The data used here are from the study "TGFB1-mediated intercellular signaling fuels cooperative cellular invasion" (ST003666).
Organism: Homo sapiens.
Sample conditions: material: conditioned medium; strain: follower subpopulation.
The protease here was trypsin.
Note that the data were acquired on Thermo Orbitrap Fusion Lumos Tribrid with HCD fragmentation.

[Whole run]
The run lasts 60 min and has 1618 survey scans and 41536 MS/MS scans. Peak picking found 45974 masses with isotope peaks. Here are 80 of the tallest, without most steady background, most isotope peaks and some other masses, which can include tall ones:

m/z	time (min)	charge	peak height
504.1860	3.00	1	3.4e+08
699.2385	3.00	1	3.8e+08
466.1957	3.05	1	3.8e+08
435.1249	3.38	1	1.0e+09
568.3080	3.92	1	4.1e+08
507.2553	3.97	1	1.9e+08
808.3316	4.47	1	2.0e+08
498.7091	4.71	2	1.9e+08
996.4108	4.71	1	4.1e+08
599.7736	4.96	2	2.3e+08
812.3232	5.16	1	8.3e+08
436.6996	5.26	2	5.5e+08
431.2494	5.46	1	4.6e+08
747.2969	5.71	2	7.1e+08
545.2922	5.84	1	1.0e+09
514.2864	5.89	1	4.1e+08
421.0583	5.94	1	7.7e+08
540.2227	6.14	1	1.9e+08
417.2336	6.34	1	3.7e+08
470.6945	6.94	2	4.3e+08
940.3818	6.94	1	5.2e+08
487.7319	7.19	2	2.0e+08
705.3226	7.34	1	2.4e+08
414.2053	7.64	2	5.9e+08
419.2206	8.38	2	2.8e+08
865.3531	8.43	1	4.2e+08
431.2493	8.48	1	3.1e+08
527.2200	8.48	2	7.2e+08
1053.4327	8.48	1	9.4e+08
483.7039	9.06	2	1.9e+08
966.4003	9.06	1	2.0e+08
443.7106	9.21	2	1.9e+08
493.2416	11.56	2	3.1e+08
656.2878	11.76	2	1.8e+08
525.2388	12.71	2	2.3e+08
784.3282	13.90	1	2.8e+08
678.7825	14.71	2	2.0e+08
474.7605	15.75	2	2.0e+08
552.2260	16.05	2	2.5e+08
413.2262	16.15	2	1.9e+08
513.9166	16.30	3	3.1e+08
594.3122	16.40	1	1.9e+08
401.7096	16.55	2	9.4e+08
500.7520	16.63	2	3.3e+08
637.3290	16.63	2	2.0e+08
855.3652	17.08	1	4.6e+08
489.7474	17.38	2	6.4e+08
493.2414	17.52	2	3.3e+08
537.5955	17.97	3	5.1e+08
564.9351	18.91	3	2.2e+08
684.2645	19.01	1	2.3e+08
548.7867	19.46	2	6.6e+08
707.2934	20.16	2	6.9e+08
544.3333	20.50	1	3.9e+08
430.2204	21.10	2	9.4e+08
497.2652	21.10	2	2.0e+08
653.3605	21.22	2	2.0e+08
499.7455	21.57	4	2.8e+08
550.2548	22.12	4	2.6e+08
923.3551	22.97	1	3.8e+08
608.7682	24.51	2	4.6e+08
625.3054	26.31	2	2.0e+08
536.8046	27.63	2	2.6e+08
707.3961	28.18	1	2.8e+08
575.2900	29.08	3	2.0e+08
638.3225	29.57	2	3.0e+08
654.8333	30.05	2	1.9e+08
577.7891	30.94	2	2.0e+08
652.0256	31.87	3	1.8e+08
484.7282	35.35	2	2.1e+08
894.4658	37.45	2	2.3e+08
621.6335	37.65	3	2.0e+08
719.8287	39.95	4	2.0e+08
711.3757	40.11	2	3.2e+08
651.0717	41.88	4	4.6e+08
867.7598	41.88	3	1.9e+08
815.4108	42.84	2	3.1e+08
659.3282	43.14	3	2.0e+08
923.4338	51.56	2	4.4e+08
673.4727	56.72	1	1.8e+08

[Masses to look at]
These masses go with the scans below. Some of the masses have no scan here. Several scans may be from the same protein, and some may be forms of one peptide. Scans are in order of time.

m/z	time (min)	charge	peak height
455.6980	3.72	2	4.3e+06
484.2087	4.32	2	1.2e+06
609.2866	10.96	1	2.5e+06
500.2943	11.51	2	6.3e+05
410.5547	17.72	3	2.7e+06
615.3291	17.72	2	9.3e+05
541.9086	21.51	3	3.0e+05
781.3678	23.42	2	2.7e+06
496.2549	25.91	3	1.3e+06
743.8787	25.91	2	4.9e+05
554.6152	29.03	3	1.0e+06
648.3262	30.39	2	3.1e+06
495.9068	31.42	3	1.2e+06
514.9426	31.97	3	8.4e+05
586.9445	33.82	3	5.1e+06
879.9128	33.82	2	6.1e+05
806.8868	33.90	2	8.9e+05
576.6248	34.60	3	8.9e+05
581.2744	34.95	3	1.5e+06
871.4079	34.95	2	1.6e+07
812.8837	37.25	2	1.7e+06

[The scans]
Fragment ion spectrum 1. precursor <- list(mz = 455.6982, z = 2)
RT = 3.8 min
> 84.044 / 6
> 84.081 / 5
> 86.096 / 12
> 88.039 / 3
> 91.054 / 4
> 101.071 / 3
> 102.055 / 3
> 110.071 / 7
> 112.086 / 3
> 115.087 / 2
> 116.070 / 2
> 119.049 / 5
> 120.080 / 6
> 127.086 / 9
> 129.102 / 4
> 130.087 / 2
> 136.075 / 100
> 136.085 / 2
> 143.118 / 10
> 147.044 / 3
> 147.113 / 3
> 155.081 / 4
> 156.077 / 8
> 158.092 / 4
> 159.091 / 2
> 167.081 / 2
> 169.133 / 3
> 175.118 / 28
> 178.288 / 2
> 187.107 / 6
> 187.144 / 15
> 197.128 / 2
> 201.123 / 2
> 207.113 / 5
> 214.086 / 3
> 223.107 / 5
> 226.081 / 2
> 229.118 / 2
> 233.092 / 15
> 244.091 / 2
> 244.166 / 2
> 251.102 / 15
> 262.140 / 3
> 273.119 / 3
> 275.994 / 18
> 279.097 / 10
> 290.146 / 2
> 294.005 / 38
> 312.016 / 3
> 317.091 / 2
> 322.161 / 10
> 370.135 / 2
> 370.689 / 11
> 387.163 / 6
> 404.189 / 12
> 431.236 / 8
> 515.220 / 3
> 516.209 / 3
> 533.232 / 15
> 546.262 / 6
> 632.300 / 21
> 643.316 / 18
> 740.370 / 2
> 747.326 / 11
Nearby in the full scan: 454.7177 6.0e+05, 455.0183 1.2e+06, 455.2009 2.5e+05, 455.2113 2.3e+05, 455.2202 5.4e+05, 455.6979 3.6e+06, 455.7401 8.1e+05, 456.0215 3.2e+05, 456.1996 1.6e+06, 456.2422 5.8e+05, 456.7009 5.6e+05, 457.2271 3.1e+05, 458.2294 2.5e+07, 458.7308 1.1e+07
Marked peaks:
m/z 84.044: Imm-E-H2O
m/z 88.039: Imm-D
m/z 102.055: Imm-E
m/z 112.086: Imm-R-NH3
m/z 136.075: Imm-Y
m/z 158.092: y1-NH3
m/z 175.118: y1
m/z 201.123: int. VE-CO
m/z 226.081: int. EN-H2O
m/z 229.118: int. VE
m/z 244.091: int. EN
m/z 251.102: a2
m/z 273.119: y2-NH3
m/z 279.097: b2
m/z 290.146: y2
m/z 387.163: y3-NH3
m/z 404.189: y3
m/z 515.220: y4-H2O
m/z 516.209: y4-NH3
m/z 533.232: y4
m/z 632.300: y5
m/z 747.326: y6
Sequences that fit: {"YDVENDR": 0.99}

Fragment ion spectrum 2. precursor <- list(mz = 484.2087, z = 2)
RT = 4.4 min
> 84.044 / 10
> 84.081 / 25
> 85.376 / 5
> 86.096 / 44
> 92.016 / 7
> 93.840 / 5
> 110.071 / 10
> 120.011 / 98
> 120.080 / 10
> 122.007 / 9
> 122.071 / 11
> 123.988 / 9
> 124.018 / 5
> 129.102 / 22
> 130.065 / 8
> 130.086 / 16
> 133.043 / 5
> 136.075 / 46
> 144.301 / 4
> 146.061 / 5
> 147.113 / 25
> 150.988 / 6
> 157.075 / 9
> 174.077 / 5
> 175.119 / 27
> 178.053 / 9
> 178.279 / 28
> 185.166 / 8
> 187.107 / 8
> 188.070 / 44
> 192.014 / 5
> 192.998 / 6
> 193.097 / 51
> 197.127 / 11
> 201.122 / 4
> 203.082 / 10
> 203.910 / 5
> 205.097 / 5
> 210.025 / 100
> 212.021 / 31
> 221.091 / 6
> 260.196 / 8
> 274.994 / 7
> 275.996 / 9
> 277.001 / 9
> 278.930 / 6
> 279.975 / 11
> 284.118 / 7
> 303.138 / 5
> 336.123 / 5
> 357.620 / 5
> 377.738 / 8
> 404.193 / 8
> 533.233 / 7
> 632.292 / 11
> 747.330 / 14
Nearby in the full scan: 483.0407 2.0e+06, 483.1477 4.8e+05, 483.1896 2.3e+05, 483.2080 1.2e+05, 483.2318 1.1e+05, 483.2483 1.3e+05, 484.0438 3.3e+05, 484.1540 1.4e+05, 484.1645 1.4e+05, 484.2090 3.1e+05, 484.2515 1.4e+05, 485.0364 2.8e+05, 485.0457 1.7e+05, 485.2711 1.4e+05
Against scan 1, the neutral mass is about 57.02 Da heavier. Recurring here: scan 1's y1, y3, y4, y5 and y6. Moved by the same mass: that scan's b2 to 336.123 (b3 here).
Marked peaks:
m/z 84.044: Imm-E-H2O
m/z 136.075: Imm-Y
m/z 175.119: y1
m/z 193.097: a2
m/z 203.082: b2-H2O
m/z 221.091: b2
m/z 336.123: b3
m/z 404.193: y3
m/z 533.233: y4
m/z 632.292: y5
m/z 747.330: y6
Sequences that fit: {"GYDVENDR": 0.70}

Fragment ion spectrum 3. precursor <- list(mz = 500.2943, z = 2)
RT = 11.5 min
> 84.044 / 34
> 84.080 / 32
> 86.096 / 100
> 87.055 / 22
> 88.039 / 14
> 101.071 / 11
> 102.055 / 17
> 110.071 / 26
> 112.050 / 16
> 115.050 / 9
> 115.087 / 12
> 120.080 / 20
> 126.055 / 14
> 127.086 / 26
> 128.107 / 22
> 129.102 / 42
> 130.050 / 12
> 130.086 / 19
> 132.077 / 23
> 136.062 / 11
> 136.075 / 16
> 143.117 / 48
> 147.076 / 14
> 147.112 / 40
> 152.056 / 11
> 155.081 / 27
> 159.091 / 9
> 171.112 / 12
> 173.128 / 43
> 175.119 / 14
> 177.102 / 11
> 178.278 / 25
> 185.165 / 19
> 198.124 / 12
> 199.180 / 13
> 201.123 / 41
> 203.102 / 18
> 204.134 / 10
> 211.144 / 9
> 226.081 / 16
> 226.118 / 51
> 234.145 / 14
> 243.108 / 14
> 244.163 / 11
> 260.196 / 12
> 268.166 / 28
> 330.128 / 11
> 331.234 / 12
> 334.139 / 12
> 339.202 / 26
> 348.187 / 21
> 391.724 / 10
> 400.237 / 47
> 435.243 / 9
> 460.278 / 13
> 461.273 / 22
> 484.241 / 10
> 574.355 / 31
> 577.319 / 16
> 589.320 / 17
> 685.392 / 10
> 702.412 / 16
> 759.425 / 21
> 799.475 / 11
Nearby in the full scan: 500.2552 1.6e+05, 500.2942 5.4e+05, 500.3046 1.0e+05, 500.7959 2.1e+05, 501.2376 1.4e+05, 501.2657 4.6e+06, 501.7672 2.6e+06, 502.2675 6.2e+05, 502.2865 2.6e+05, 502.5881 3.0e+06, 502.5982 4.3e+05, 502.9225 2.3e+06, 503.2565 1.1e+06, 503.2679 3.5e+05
Marked peaks:
m/z 84.044: Imm-Q-NH3
m/z 84.080: Imm-K-NH3
m/z 86.096: Imm-L/I
m/z 87.055: Imm-N
m/z 101.071: Imm-Q
m/z 129.102: y1-H2O
m/z 130.086: y1-NH3
m/z 147.112: y1
m/z 173.128: a2
m/z 201.123: b2
m/z 234.145: y2
m/z 339.202: int. PQI
m/z 348.187: y3
m/z 391.724: y7-NH3++
m/z 400.237: y7++
m/z 461.273: y4
m/z 574.355: y5
m/z 685.392: y6-NH3
m/z 702.412: y6
m/z 799.475: y7
Sequences that fit: {"VTPQIINSK": 0.99}

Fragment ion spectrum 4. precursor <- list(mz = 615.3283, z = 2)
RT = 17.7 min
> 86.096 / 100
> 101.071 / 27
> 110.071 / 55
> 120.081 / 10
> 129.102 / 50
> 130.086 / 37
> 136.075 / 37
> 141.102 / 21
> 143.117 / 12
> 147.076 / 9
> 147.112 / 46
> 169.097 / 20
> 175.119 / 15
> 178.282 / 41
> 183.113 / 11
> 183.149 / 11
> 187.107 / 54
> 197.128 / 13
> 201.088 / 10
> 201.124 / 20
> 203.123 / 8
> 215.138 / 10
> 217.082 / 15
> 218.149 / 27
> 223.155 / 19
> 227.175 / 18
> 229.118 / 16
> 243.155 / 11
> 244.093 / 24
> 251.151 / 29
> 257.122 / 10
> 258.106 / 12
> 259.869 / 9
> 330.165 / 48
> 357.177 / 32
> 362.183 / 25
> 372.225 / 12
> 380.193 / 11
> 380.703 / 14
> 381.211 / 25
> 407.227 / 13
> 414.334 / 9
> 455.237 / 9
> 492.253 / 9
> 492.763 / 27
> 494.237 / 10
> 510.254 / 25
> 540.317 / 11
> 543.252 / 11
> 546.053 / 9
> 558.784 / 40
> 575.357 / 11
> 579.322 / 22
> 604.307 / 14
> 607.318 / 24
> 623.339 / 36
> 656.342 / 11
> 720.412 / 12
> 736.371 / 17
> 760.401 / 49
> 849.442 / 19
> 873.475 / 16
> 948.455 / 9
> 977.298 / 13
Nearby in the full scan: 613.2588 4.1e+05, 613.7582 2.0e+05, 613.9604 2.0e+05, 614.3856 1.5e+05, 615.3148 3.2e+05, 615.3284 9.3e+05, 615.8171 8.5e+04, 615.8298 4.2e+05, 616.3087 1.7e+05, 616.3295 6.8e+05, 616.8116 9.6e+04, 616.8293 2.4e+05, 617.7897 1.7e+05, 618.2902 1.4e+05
Marked peaks:
m/z 86.096: Imm-L/I
m/z 101.071: Imm-Q
m/z 110.071: Imm-H
m/z 129.102: y1-H2O
m/z 130.086: y1-NH3
m/z 136.075: Imm-Y
m/z 147.112: y1
m/z 201.124: a2
m/z 218.149: y2
m/z 223.155: int. LH-CO
m/z 229.118: b2
m/z 244.093: int. DQ
m/z 251.151: int. LH
m/z 357.177: b3
m/z 362.183: int. HLE-H2O
m/z 380.193: int. HLE
m/z 380.703: y6++
m/z 381.211: y3
m/z 492.763: y8-NH3++
m/z 494.237: int. DQLH
m/z 510.254: y4
m/z 543.252: int. HLEY
m/z 558.784: y9++
m/z 579.322: a5
m/z 607.318: b5
m/z 623.339: y5
m/z 720.412: b6
m/z 760.401: y6
m/z 849.442: b7
m/z 873.475: y7
Sequences that fit: {"IDQLHLEYAK": 0.99}

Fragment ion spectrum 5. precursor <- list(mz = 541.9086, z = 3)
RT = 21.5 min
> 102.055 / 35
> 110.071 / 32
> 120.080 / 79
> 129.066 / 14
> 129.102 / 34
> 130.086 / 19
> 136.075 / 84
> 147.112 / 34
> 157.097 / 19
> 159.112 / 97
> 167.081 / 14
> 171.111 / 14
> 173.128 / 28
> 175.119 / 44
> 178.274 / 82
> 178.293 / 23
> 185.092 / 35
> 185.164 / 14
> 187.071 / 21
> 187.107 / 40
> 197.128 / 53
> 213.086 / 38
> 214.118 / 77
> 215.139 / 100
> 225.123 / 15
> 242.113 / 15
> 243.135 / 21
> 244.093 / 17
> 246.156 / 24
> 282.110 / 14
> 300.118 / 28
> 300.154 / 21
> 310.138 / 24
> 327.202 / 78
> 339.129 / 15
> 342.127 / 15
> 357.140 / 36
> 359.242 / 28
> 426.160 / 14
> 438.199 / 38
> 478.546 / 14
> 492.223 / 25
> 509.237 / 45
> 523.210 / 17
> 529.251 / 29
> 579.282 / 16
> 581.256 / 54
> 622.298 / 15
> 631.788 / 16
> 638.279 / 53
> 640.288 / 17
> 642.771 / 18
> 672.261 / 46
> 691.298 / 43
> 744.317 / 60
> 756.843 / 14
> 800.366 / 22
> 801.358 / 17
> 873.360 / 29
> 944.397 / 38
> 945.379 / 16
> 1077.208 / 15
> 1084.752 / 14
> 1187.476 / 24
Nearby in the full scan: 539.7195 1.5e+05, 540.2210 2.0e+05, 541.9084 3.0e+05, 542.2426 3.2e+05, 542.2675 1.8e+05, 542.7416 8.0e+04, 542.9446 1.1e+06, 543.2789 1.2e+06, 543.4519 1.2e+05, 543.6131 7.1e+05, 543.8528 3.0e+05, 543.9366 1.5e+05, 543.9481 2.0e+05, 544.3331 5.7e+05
Marked peaks:
m/z 102.055: a1
m/z 136.075: Imm-Y
m/z 175.119: y1
m/z 215.139: a2
m/z 225.123: b2-H2O
m/z 243.135: b2
m/z 246.156: y2
m/z 310.138: int. PPD
m/z 359.242: y3
m/z 438.199: int. PPDQ
m/z 509.237: int. PPDQA
m/z 581.256: y4
m/z 638.279: int. PPDQAE
m/z 642.771: y10++
m/z 691.298: y11++
m/z 744.317: y5
m/z 873.360: y6
m/z 944.397: y7
m/z 1187.476: y9
Sequences that fit: {"ELPPDQAEYC[Cysteinyl]IAR": 0.90}

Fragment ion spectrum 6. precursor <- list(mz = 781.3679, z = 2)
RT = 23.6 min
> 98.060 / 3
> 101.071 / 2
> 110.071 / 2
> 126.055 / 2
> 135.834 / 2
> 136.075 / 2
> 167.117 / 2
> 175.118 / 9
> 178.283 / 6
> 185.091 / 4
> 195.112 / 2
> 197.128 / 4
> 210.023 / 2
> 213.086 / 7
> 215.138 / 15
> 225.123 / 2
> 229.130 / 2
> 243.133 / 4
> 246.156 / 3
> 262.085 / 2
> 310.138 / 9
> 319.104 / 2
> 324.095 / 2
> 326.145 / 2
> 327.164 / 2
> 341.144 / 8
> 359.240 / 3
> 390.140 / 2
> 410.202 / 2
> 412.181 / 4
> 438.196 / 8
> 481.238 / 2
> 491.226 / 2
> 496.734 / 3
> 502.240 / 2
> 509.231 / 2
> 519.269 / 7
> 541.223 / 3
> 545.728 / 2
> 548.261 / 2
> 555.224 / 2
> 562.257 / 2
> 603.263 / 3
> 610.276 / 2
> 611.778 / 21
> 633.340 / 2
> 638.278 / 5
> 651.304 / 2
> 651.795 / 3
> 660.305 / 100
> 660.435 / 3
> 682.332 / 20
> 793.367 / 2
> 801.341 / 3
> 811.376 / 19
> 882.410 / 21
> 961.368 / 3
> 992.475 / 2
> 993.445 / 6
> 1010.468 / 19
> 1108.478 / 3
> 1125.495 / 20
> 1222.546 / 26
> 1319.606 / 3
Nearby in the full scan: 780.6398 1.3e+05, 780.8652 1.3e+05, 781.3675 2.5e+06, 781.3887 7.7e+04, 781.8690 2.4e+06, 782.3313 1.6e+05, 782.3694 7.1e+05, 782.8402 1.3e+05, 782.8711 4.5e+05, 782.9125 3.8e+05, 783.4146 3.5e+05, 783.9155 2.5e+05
Compared with scan 5, this peptide measures about 61.98 Da lighter. The peaks in common include that scan's b2, y1, y2 and y3. Shifted by that mass: that scan's y4 to 519.269, y5 to 682.332, y6 to 811.376, y7 to 882.410, y9 to 1125.495.
Marked peaks:
m/z 101.071: Imm-Q
m/z 136.075: Imm-Y
m/z 167.117: int. PP-CO
m/z 175.118: y1
m/z 185.091: int. PD-CO
m/z 195.112: int. PP
m/z 213.086: int. PD
m/z 215.138: a2
m/z 225.123: b2-H2O
m/z 229.130: y2-NH3
m/z 243.133: b2
m/z 246.156: y2
m/z 310.138: int. PPD
m/z 341.144: int. PDQ
m/z 359.240: y3
m/z 412.181: int. PDQA
m/z 438.196: int. PPDQ
m/z 496.734: y8-H2O++
m/z 502.240: y4-NH3
m/z 509.231: int. PPDQA
m/z 519.269: y4
m/z 541.223: int. PDQAE
m/z 603.263: y10-NH3++
m/z 611.778: y10++
m/z 638.278: int. PPDQAE
m/z 651.304: y11-H2O++
m/z 651.795: y11-NH3++
m/z 660.305: y11++
m/z 682.332: y5
m/z 793.367: y6-H2O
m/z 811.376: y6
m/z 882.410: y7
m/z 993.445: y8-NH3
m/z 1010.468: y8
m/z 1108.478: y9-NH3
m/z 1125.495: y9
m/z 1222.546: y10
m/z 1319.606: y11
Sequences that fit: {"ELPPDQAEYC[Carbamidomethyl]IAR": 0.99}

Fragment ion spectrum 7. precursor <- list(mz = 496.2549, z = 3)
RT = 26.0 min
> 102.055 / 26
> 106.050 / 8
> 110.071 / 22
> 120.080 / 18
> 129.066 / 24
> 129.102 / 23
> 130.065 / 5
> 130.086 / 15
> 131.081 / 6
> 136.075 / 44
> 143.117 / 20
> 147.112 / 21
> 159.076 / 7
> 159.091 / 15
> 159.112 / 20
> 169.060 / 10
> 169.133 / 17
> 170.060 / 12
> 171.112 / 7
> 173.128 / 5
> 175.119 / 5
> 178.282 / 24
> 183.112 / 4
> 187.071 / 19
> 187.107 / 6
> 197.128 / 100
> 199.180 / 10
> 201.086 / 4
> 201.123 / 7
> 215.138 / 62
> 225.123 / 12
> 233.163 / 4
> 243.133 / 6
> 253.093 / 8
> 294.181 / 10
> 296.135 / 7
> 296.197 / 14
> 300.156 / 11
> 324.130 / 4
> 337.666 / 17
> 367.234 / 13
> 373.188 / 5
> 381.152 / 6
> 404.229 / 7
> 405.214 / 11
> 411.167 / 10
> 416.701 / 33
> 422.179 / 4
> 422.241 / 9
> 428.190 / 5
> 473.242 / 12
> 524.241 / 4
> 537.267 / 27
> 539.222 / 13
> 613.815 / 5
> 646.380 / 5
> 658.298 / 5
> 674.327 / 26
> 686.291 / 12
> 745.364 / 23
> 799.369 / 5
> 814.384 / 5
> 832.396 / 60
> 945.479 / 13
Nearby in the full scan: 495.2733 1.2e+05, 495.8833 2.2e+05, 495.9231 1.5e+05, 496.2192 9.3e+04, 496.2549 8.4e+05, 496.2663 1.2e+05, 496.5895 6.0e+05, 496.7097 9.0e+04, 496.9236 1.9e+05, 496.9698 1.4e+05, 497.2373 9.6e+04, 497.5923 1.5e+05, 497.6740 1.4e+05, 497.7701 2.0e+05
Marked peaks:
m/z 102.055: a1
m/z 110.071: Imm-H
m/z 120.080: Imm-F
m/z 129.102: y1-H2O
m/z 130.086: y1-NH3
m/z 131.081: int. SA-CO
m/z 143.117: int. GL-CO
m/z 147.112: y1
m/z 159.076: int. SA
m/z 169.060: int. EG-H2O
m/z 171.112: int. GL
m/z 173.128: int. IS-CO
m/z 183.112: int. IS-H2O
m/z 187.071: int. EG
m/z 201.123: int. IS
m/z 215.138: a2
m/z 225.123: b2-H2O
m/z 243.133: b2
m/z 253.093: int. HD
m/z 294.181: y2
m/z 296.135: int. SAH
m/z 300.156: int. IEG
m/z 324.130: int. AHD
m/z 337.666: y5++
m/z 373.188: y6++
m/z 381.152: int. HDQ
m/z 404.229: y3-H2O
m/z 405.214: y3-NH3
m/z 416.701: y7++
m/z 422.241: y3
m/z 473.242: y8++
m/z 537.267: y4
m/z 613.815: y11-H2O++
m/z 674.327: y5
m/z 745.364: y6
m/z 814.384: y7-H2O
m/z 832.396: y7
m/z 945.479: y8
Sequences that fit: {"EIEGLISAHDQFK": 0.99}

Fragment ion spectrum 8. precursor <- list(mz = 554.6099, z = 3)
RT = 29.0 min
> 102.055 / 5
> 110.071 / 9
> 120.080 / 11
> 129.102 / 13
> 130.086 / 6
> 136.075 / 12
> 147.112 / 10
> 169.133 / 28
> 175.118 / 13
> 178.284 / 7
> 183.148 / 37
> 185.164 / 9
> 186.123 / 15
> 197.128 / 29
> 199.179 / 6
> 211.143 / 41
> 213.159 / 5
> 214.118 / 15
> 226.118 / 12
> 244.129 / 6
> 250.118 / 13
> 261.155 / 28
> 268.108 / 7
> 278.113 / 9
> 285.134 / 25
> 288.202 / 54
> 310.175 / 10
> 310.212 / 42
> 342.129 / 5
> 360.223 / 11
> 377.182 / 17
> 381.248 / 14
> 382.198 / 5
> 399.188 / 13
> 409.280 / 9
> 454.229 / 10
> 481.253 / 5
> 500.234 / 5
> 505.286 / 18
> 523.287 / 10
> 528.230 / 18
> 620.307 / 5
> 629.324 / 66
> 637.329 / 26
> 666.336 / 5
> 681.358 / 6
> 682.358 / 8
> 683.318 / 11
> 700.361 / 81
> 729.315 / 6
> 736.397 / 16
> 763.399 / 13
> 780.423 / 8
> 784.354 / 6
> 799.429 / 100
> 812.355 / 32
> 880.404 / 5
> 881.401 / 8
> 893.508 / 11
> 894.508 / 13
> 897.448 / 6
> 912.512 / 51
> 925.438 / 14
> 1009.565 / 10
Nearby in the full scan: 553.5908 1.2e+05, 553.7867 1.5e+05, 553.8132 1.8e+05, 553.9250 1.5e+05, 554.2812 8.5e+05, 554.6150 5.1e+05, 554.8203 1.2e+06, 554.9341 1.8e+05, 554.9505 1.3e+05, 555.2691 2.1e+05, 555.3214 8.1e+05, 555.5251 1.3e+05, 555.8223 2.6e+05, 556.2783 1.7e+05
Marked peaks:
m/z 129.102: y1-H2O
m/z 130.086: y1-NH3
m/z 136.075: Imm-Y
m/z 147.112: y1
m/z 310.175: y2
m/z 382.198: y7++
m/z 666.336: y6
m/z 729.315: b7
m/z 763.399: y7
m/z 881.401: b9-H2O
Sequences that fit: {"APYQGPDAVPGALDYK": 0.75}

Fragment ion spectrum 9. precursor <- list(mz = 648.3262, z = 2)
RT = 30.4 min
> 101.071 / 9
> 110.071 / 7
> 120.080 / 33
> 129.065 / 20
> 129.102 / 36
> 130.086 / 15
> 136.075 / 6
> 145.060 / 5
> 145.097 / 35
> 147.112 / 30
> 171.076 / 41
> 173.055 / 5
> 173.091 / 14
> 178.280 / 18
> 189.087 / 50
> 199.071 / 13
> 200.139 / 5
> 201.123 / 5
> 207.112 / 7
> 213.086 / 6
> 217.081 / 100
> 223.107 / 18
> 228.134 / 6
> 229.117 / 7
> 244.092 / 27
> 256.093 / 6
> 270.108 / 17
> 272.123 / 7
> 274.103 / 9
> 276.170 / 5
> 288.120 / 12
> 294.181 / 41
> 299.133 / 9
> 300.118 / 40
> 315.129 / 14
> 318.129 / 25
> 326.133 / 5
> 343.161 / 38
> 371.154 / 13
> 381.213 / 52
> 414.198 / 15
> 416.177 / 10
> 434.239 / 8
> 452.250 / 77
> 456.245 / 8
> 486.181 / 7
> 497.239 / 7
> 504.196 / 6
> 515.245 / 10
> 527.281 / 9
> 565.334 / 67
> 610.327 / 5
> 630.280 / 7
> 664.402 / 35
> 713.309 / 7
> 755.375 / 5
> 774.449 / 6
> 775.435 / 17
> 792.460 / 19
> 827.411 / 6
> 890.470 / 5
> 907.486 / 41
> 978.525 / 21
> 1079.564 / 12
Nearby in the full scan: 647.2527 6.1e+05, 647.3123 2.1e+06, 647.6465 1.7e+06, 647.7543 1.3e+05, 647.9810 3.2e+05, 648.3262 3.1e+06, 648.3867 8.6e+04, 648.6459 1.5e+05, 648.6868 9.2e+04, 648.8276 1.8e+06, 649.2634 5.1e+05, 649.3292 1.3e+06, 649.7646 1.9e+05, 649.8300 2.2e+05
Marked peaks:
m/z 101.071: Imm-Q
m/z 120.080: Imm-F
m/z 129.102: y1-H2O
m/z 130.086: y1-NH3
m/z 145.097: int. TA-CO
m/z 147.112: y1
m/z 173.091: int. TA
m/z 189.087: a2
m/z 199.071: b2-H2O
m/z 200.139: int. QV-CO
m/z 217.081: b2
m/z 228.134: int. QV
m/z 244.092: int. DQ
m/z 270.108: int. DTA-H2O
m/z 276.170: y2-H2O
m/z 288.120: int. DTA
m/z 294.181: y2
m/z 300.118: b3-H2O
m/z 315.129: int. ADQ
m/z 318.129: b3
m/z 343.161: int. DQV
m/z 371.154: b4-H2O
m/z 381.213: y3
m/z 414.198: int. ADQV
m/z 416.177: int. TADQ
m/z 434.239: y4-H2O
m/z 452.250: y4
m/z 456.245: int. DQVI
m/z 486.181: b5-H2O
m/z 504.196: b5
m/z 565.334: y5
m/z 664.402: y6
m/z 713.309: b7-H2O
m/z 774.449: y7-H2O
m/z 775.435: y7-NH3
m/z 792.460: y7
m/z 907.486: y8
m/z 978.525: y9
m/z 1079.564: y10
Sequences that fit: {"TDTADQVIASFK": 0.99}

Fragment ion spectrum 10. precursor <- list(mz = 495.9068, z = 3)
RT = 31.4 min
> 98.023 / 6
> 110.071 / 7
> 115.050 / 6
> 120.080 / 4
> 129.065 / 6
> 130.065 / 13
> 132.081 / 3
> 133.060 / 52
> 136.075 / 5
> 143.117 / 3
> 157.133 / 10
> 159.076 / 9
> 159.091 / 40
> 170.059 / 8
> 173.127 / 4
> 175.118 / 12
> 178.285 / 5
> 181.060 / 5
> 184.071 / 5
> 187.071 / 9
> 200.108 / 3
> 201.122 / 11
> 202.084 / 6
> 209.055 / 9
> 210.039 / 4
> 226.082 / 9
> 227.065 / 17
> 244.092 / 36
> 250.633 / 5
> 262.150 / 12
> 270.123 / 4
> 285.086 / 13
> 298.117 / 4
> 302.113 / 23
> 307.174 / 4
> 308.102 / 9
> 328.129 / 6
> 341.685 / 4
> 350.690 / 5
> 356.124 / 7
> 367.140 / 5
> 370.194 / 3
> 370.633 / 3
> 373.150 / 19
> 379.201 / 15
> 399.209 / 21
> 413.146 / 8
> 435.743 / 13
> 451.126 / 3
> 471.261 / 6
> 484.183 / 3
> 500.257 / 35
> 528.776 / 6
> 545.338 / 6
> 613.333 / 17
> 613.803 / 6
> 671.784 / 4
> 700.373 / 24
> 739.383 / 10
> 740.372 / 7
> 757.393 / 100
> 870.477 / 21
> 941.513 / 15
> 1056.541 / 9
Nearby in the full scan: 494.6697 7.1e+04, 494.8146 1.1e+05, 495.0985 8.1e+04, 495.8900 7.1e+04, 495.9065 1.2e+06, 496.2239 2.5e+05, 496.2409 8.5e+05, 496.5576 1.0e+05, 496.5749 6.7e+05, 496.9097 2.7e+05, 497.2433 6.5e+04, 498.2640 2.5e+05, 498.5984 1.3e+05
Marked peaks:
m/z 110.071: Imm-H
m/z 159.076: int. DA-CO
m/z 159.091: Imm-W
m/z 173.127: int. SL-CO
m/z 175.118: y1
m/z 187.071: int. DA
m/z 200.108: y3++
m/z 201.122: int. SL
m/z 226.082: b2-H2O
m/z 227.065: b2-NH3
m/z 244.092: b2
m/z 250.633: y4++
m/z 262.150: y2
m/z 302.113: int. WD
m/z 307.174: y5++
m/z 341.685: y6-H2O++
m/z 350.690: y6++
m/z 370.194: y7-H2O++
m/z 373.150: int. WDA
m/z 379.201: y7++
m/z 399.209: y3
m/z 413.146: b3-NH3
m/z 435.743: y8++
m/z 471.261: y9++
m/z 500.257: y4
m/z 528.776: y10++
m/z 700.373: y6
m/z 739.383: y7-H2O
m/z 740.372: y7-NH3
m/z 757.393: y7
m/z 870.477: y8
m/z 941.513: y9
m/z 1056.541: y10
Sequences that fit: {"DQWDALGSLTHSR": 0.99}

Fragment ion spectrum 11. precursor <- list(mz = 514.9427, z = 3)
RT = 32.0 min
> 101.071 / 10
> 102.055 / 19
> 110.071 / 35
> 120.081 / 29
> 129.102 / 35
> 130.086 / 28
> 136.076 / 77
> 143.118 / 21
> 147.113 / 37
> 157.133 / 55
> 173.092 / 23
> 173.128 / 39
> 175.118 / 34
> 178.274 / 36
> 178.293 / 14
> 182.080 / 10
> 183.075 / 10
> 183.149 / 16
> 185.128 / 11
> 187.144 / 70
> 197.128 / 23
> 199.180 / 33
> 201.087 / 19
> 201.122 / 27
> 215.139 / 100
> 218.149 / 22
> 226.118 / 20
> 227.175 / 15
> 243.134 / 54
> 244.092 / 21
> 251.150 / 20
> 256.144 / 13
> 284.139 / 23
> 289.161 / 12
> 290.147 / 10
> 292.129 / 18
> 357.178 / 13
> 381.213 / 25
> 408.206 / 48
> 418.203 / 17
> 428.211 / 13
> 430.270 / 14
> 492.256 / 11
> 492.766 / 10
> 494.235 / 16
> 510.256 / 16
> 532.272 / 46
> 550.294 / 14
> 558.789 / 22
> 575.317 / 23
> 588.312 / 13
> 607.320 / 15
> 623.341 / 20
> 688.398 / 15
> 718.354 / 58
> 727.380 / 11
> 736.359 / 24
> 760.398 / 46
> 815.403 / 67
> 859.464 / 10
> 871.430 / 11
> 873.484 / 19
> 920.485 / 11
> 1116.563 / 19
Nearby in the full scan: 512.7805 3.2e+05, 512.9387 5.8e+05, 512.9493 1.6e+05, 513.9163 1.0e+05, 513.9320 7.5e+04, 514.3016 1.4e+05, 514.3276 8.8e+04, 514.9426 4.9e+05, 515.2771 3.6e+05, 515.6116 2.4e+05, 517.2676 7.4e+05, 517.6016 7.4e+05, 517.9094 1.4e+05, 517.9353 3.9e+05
Compared with scan 4, the neutral mass is about 313.16 Da heavier. Recurring here: that scan's y1, y2, y3, y4, y5, y6, y7 and y9++. Shifted by that mass: scan 4's b5 to 920.485 (b8 here).
Marked peaks:
m/z 101.071: Imm-Q
m/z 102.055: Imm-E
m/z 110.071: Imm-H
m/z 129.102: y1-H2O
m/z 130.086: y1-NH3
m/z 136.076: Imm-Y
m/z 147.113: y1
m/z 201.122: y2-NH3
m/z 215.139: a2
m/z 218.149: y2
m/z 243.134: b2
m/z 357.178: int. IDQ
m/z 381.213: y3
m/z 428.211: int. AIDQ
m/z 492.766: y8-NH3++
m/z 494.235: int. DQLH
m/z 510.256: y4
m/z 558.789: y9++
m/z 623.341: y5
m/z 760.398: y6
m/z 873.484: y7
m/z 920.485: b8
m/z 1116.563: y9
Sequences that fit: {"LEAIDQLHLEYAK": 0.99}

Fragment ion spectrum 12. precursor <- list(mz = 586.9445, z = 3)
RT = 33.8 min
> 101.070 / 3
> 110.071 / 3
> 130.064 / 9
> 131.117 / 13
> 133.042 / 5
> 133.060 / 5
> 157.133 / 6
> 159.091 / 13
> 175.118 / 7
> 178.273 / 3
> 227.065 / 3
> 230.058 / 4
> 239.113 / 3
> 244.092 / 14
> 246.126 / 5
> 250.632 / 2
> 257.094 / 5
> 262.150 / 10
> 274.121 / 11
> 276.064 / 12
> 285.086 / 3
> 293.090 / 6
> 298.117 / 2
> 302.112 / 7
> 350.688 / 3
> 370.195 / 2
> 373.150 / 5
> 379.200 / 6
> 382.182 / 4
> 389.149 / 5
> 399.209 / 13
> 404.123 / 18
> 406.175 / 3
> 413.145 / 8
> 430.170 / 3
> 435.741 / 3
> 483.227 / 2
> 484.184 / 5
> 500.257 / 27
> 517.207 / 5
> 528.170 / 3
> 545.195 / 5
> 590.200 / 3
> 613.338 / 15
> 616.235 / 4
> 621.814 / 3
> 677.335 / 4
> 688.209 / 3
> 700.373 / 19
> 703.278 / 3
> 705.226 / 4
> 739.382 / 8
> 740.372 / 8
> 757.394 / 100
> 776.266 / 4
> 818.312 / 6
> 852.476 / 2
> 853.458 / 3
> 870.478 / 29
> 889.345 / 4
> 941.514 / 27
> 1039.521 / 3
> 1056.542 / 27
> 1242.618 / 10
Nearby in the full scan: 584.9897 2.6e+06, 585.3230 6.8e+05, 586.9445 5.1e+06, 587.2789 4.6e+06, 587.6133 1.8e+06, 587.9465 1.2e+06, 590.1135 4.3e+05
Against scan 10, the neutral mass is about 273.11 Da heavier. The peaks in common include scan 10's y6, y6++, y7, y7++, y8, y8++, y9 and y10. Shifted by that mass: that scan's b2 to 517.207 (b4 here).
Marked peaks:
m/z 101.070: Imm-Q
m/z 110.071: Imm-H
m/z 133.042: Imm-C(cam)
m/z 159.091: Imm-W
m/z 175.118: y1
m/z 239.113: int. TH
m/z 244.092: int. DQ
m/z 246.126: a2
m/z 250.632: y4++
m/z 262.150: y2
m/z 274.121: b2
m/z 276.064: int. C[Carbamidomethyl]D
m/z 302.112: int. WD
m/z 350.688: y6++
m/z 370.195: y7-H2O++
m/z 373.150: int. WDA
m/z 379.200: y7++
m/z 382.182: y3-NH3
m/z 389.149: b3
m/z 399.209: y3
m/z 404.123: int. C[Carbamidomethyl]DQ
m/z 430.170: int. DQW
m/z 435.741: y8++
m/z 483.227: y4-NH3
m/z 500.257: y4
m/z 517.207: b4
m/z 545.195: int. DQWD
m/z 590.200: int. C[Carbamidomethyl]DQW
m/z 613.338: y5
m/z 621.814: y11++
m/z 677.335: y12-NH3++
m/z 700.373: y6
m/z 703.278: b5
m/z 739.382: y7-H2O
m/z 740.372: y7-NH3
m/z 757.394: y7
m/z 818.312: b6
m/z 853.458: y8-NH3
m/z 870.478: y8
m/z 889.345: b7
m/z 941.514: y9
m/z 1039.521: y10-NH3
m/z 1056.542: y10
m/z 1242.618: y11
Sequences that fit: {"IC[Carbamidomethyl]DQWDALGSLTHSR": 0.99}

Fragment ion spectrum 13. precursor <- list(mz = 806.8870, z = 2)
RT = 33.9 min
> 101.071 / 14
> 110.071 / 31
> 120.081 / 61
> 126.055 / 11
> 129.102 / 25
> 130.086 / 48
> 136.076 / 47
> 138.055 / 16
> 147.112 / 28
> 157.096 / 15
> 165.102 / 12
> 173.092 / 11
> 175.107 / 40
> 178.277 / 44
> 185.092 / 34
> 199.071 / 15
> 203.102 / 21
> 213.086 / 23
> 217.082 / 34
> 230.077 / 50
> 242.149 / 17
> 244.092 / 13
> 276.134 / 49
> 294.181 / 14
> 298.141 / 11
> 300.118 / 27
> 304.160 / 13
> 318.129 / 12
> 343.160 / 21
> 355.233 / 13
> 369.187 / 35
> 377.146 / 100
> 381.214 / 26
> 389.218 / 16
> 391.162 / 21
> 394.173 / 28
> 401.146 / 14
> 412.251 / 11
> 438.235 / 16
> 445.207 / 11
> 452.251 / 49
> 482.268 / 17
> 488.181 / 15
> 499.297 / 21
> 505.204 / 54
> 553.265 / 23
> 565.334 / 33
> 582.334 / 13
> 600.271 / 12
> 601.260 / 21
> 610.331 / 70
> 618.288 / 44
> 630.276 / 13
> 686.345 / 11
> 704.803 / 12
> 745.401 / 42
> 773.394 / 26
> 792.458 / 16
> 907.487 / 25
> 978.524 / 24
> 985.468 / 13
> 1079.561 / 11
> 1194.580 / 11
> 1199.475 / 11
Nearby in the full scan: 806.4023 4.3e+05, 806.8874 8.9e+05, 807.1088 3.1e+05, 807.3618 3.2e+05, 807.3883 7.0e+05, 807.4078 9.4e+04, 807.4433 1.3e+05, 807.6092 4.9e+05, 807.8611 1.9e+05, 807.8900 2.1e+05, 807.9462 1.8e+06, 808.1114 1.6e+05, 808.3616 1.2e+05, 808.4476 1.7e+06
Against scan 9, the neutral mass is about 317.12 Da heavier. Recurring here: that scan's y2, y3, y4, y5, y7, y8, y9 and y10.
Marked peaks:
m/z 101.071: Imm-Q
m/z 120.081: Imm-F
m/z 129.102: y1-H2O
m/z 130.086: y1-NH3
m/z 147.112: y1
m/z 175.107: a2
m/z 185.092: b2-H2O
m/z 203.102: b2
m/z 294.181: y2
m/z 300.118: b3-H2O
m/z 318.129: b3
m/z 343.160: int. DQV
m/z 381.214: y3
m/z 452.251: y4
m/z 565.334: y5
m/z 792.458: y7
m/z 907.487: y8
m/z 978.524: y9
m/z 1079.561: y10
Sequences that fit: {"TTDTDTADQVIASFK": 0.99}

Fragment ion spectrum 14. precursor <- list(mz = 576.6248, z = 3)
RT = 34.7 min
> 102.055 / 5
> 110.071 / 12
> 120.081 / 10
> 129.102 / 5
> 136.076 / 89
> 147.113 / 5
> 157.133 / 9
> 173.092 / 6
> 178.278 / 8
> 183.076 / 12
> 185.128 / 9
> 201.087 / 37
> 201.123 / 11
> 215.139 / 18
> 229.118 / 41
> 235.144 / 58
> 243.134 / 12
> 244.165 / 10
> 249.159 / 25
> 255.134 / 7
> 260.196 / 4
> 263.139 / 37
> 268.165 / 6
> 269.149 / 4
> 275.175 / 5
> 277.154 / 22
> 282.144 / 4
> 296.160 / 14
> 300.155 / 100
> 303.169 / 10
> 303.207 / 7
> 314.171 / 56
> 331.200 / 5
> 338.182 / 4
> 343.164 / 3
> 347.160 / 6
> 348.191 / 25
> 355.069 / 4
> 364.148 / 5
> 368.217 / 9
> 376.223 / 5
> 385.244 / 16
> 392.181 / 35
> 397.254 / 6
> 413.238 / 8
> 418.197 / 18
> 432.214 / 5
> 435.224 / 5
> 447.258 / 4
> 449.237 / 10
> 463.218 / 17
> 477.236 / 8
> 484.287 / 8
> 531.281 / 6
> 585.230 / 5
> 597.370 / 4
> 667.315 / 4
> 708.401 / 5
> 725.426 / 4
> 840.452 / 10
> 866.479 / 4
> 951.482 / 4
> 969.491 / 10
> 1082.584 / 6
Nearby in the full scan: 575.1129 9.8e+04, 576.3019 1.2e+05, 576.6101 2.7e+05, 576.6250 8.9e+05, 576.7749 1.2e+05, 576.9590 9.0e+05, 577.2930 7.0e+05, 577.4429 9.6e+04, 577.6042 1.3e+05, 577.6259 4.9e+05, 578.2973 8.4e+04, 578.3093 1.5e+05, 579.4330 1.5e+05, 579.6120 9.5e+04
Marked peaks:
m/z 102.055: Imm-E
m/z 110.071: Imm-H
m/z 129.102: y1-H2O
m/z 147.113: y1
m/z 215.139: a2
m/z 243.134: b2
m/z 260.196: y2
m/z 397.254: y3
m/z 484.287: y4
m/z 597.370: y5
m/z 708.401: y6-NH3
m/z 725.426: y6
m/z 840.452: y7
m/z 951.482: y8-H2O
m/z 969.491: y8
m/z 1082.584: y9
Sequences that fit: {"IEMNGTLEDQLSHLK": 0.90}

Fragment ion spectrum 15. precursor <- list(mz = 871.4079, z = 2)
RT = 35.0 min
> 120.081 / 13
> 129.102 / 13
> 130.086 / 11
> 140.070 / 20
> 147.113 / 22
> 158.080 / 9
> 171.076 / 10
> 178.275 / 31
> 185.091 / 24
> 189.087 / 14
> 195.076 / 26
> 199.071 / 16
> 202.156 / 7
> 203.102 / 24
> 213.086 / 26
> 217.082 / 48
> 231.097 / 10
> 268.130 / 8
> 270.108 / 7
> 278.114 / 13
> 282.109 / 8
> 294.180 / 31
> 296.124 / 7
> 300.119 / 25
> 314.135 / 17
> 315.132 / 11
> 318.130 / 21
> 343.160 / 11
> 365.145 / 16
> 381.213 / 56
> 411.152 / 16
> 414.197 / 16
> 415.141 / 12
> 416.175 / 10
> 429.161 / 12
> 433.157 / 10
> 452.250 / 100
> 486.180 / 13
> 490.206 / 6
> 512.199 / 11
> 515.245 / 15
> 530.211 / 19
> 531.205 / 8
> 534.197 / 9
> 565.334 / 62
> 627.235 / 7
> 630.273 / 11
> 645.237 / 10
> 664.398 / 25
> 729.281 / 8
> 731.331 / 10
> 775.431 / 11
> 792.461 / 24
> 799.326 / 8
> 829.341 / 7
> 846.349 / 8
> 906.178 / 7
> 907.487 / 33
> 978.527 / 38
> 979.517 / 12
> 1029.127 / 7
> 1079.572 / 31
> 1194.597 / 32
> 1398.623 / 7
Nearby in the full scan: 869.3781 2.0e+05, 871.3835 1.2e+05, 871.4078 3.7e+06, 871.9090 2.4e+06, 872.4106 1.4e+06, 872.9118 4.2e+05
Relative to scan 13, this peptide measures about 129.04 Da heavier. Recurring here: that scan's y2, y3, y4, y5, y7, y8, y9 and y10.
Marked peaks:
m/z 120.081: Imm-F
m/z 129.102: y1-H2O
m/z 130.086: y1-NH3
m/z 147.113: y1
m/z 189.087: int. TD-CO
m/z 199.071: int. TD-H2O
m/z 203.102: a2
m/z 213.086: b2-H2O
m/z 217.082: int. TD
m/z 231.097: b2
m/z 294.180: y2
m/z 300.119: int. TTD-H2O
m/z 314.135: b3-H2O
m/z 315.132: int. ADQ
m/z 318.130: int. TTD
m/z 343.160: int. DQV
m/z 381.213: y3
m/z 414.197: int. ADQV
m/z 416.175: int. TADQ
m/z 429.161: b4-H2O
m/z 433.157: int. TDTD
m/z 452.250: y4
m/z 530.211: b5-H2O
m/z 565.334: y5
m/z 645.237: b6-H2O
m/z 664.398: y6
m/z 775.431: y7-NH3
m/z 792.461: y7
m/z 907.487: y8
m/z 978.527: y9
m/z 1079.572: y10
m/z 1194.597: y11
Sequences that fit: {"ETTDTDTADQVIASFK": 0.99}

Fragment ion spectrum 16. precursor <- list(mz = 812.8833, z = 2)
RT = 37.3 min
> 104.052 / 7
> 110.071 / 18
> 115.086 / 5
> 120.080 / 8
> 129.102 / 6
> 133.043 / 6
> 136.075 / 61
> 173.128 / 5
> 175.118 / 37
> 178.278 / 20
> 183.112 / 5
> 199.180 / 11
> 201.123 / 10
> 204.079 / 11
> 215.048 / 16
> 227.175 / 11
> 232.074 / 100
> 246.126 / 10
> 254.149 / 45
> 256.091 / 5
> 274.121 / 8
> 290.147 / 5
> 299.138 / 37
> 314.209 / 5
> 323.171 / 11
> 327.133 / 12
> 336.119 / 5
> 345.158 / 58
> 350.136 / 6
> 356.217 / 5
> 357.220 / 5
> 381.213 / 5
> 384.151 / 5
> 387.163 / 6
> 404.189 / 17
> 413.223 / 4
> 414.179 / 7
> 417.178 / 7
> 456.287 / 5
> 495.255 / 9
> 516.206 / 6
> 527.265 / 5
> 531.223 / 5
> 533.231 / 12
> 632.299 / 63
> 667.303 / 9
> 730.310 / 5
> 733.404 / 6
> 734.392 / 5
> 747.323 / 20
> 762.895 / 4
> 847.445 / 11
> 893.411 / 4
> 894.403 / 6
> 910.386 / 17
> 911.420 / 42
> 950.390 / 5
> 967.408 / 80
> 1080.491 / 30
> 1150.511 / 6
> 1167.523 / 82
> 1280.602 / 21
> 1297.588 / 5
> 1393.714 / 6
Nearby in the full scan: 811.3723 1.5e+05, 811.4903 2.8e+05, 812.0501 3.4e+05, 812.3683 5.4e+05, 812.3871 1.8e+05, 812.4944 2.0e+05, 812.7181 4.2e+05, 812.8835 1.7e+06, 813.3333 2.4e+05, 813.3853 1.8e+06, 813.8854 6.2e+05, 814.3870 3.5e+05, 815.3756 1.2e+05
Against scan 1, the neutral mass is about 714.37 Da heavier. Recurring here: that scan's y1, y2, y3, y4, y5 and y6.
Marked peaks:
m/z 133.043: Imm-C(cam)
m/z 136.075: Imm-Y
m/z 173.128: int. IS-CO
m/z 175.118: y1
m/z 183.112: int. IS-H2O
m/z 199.180: int. LI-CO
m/z 201.123: int. IS
m/z 204.079: a2
m/z 227.175: int. LI
m/z 232.074: b2
m/z 246.126: int. C[Carbamidomethyl]L-CO
m/z 274.121: int. C[Carbamidomethyl]L
m/z 290.147: y2
m/z 314.209: int. LIS
m/z 336.119: int. GYD
m/z 345.158: b3
m/z 387.163: y3-NH3
m/z 404.189: y3
m/z 516.206: y4-NH3
m/z 527.265: b5-H2O
m/z 533.231: y4
m/z 632.299: y5
m/z 747.323: y6
m/z 910.386: y7
m/z 950.390: y8-NH3
m/z 967.408: y8
m/z 1080.491: y9
m/z 1167.523: y10
m/z 1280.602: y11
Sequences that fit: {"AC[Carbamidomethyl]LISLGYDVENDR": 0.99}

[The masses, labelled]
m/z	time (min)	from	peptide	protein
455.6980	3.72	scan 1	YDVENDR	ACTN4
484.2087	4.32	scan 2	GYDVENDR (uncertain)	ACTN4, if the peptide is right
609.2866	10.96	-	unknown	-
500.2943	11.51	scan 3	VTPQIINSK	ACTN4
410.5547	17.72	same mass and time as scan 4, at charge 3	IDQLHLEYAK	ACTN4
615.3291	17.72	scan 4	IDQLHLEYAK	ACTN4
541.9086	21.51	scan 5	ELPPDQAEYC[Cysteinyl]IAR	ACTN4 (or a close relative)
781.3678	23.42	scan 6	ELPPDQAEYC[Carbamidomethyl]IAR	ACTN4 (or a close relative)
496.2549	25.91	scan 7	EIEGLISAHDQFK	ACTN4
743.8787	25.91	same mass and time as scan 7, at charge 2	EIEGLISAHDQFK	ACTN4
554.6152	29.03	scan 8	APYQGPDAVPGALDYK (uncertain)	ACTN4, if the peptide is right
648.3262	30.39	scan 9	TDTADQVIASFK	ACTN4
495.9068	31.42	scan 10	DQWDALGSLTHSR	ACTN4
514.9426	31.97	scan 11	LEAIDQLHLEYAK	ACTN4
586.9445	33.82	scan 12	IC[Carbamidomethyl]DQWDALGSLTHSR	ACTN4
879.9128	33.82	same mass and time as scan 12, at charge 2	IC[Carbamidomethyl]DQWDALGSLTHSR	ACTN4
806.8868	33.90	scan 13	TTDTDTADQVIASFK	ACTN4
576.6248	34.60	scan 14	IEMNGTLEDQLSHLK	ACTN4
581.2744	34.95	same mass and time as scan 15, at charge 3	ETTDTDTADQVIASFK	ACTN4
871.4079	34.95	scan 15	ETTDTDTADQVIASFK	ACTN4
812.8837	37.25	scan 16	AC[Carbamidomethyl]LISLGYDVENDR	ACTN4

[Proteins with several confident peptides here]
- Scans 1, 3, 4, 5, 6, 7, 9, 10, 11, 12, 13, 14, 15 and 16: 13 peptides of Alpha-actinin-4 (ACTN4, O43707). These scans cover residues 498-512, 523-535, 562-574, 614-622, 677-691, 792-805, 838-853 and 870-882 of its 911 residues. 1 of the peptides could also come from a close relative. Scans 2 and 8 may belong here too.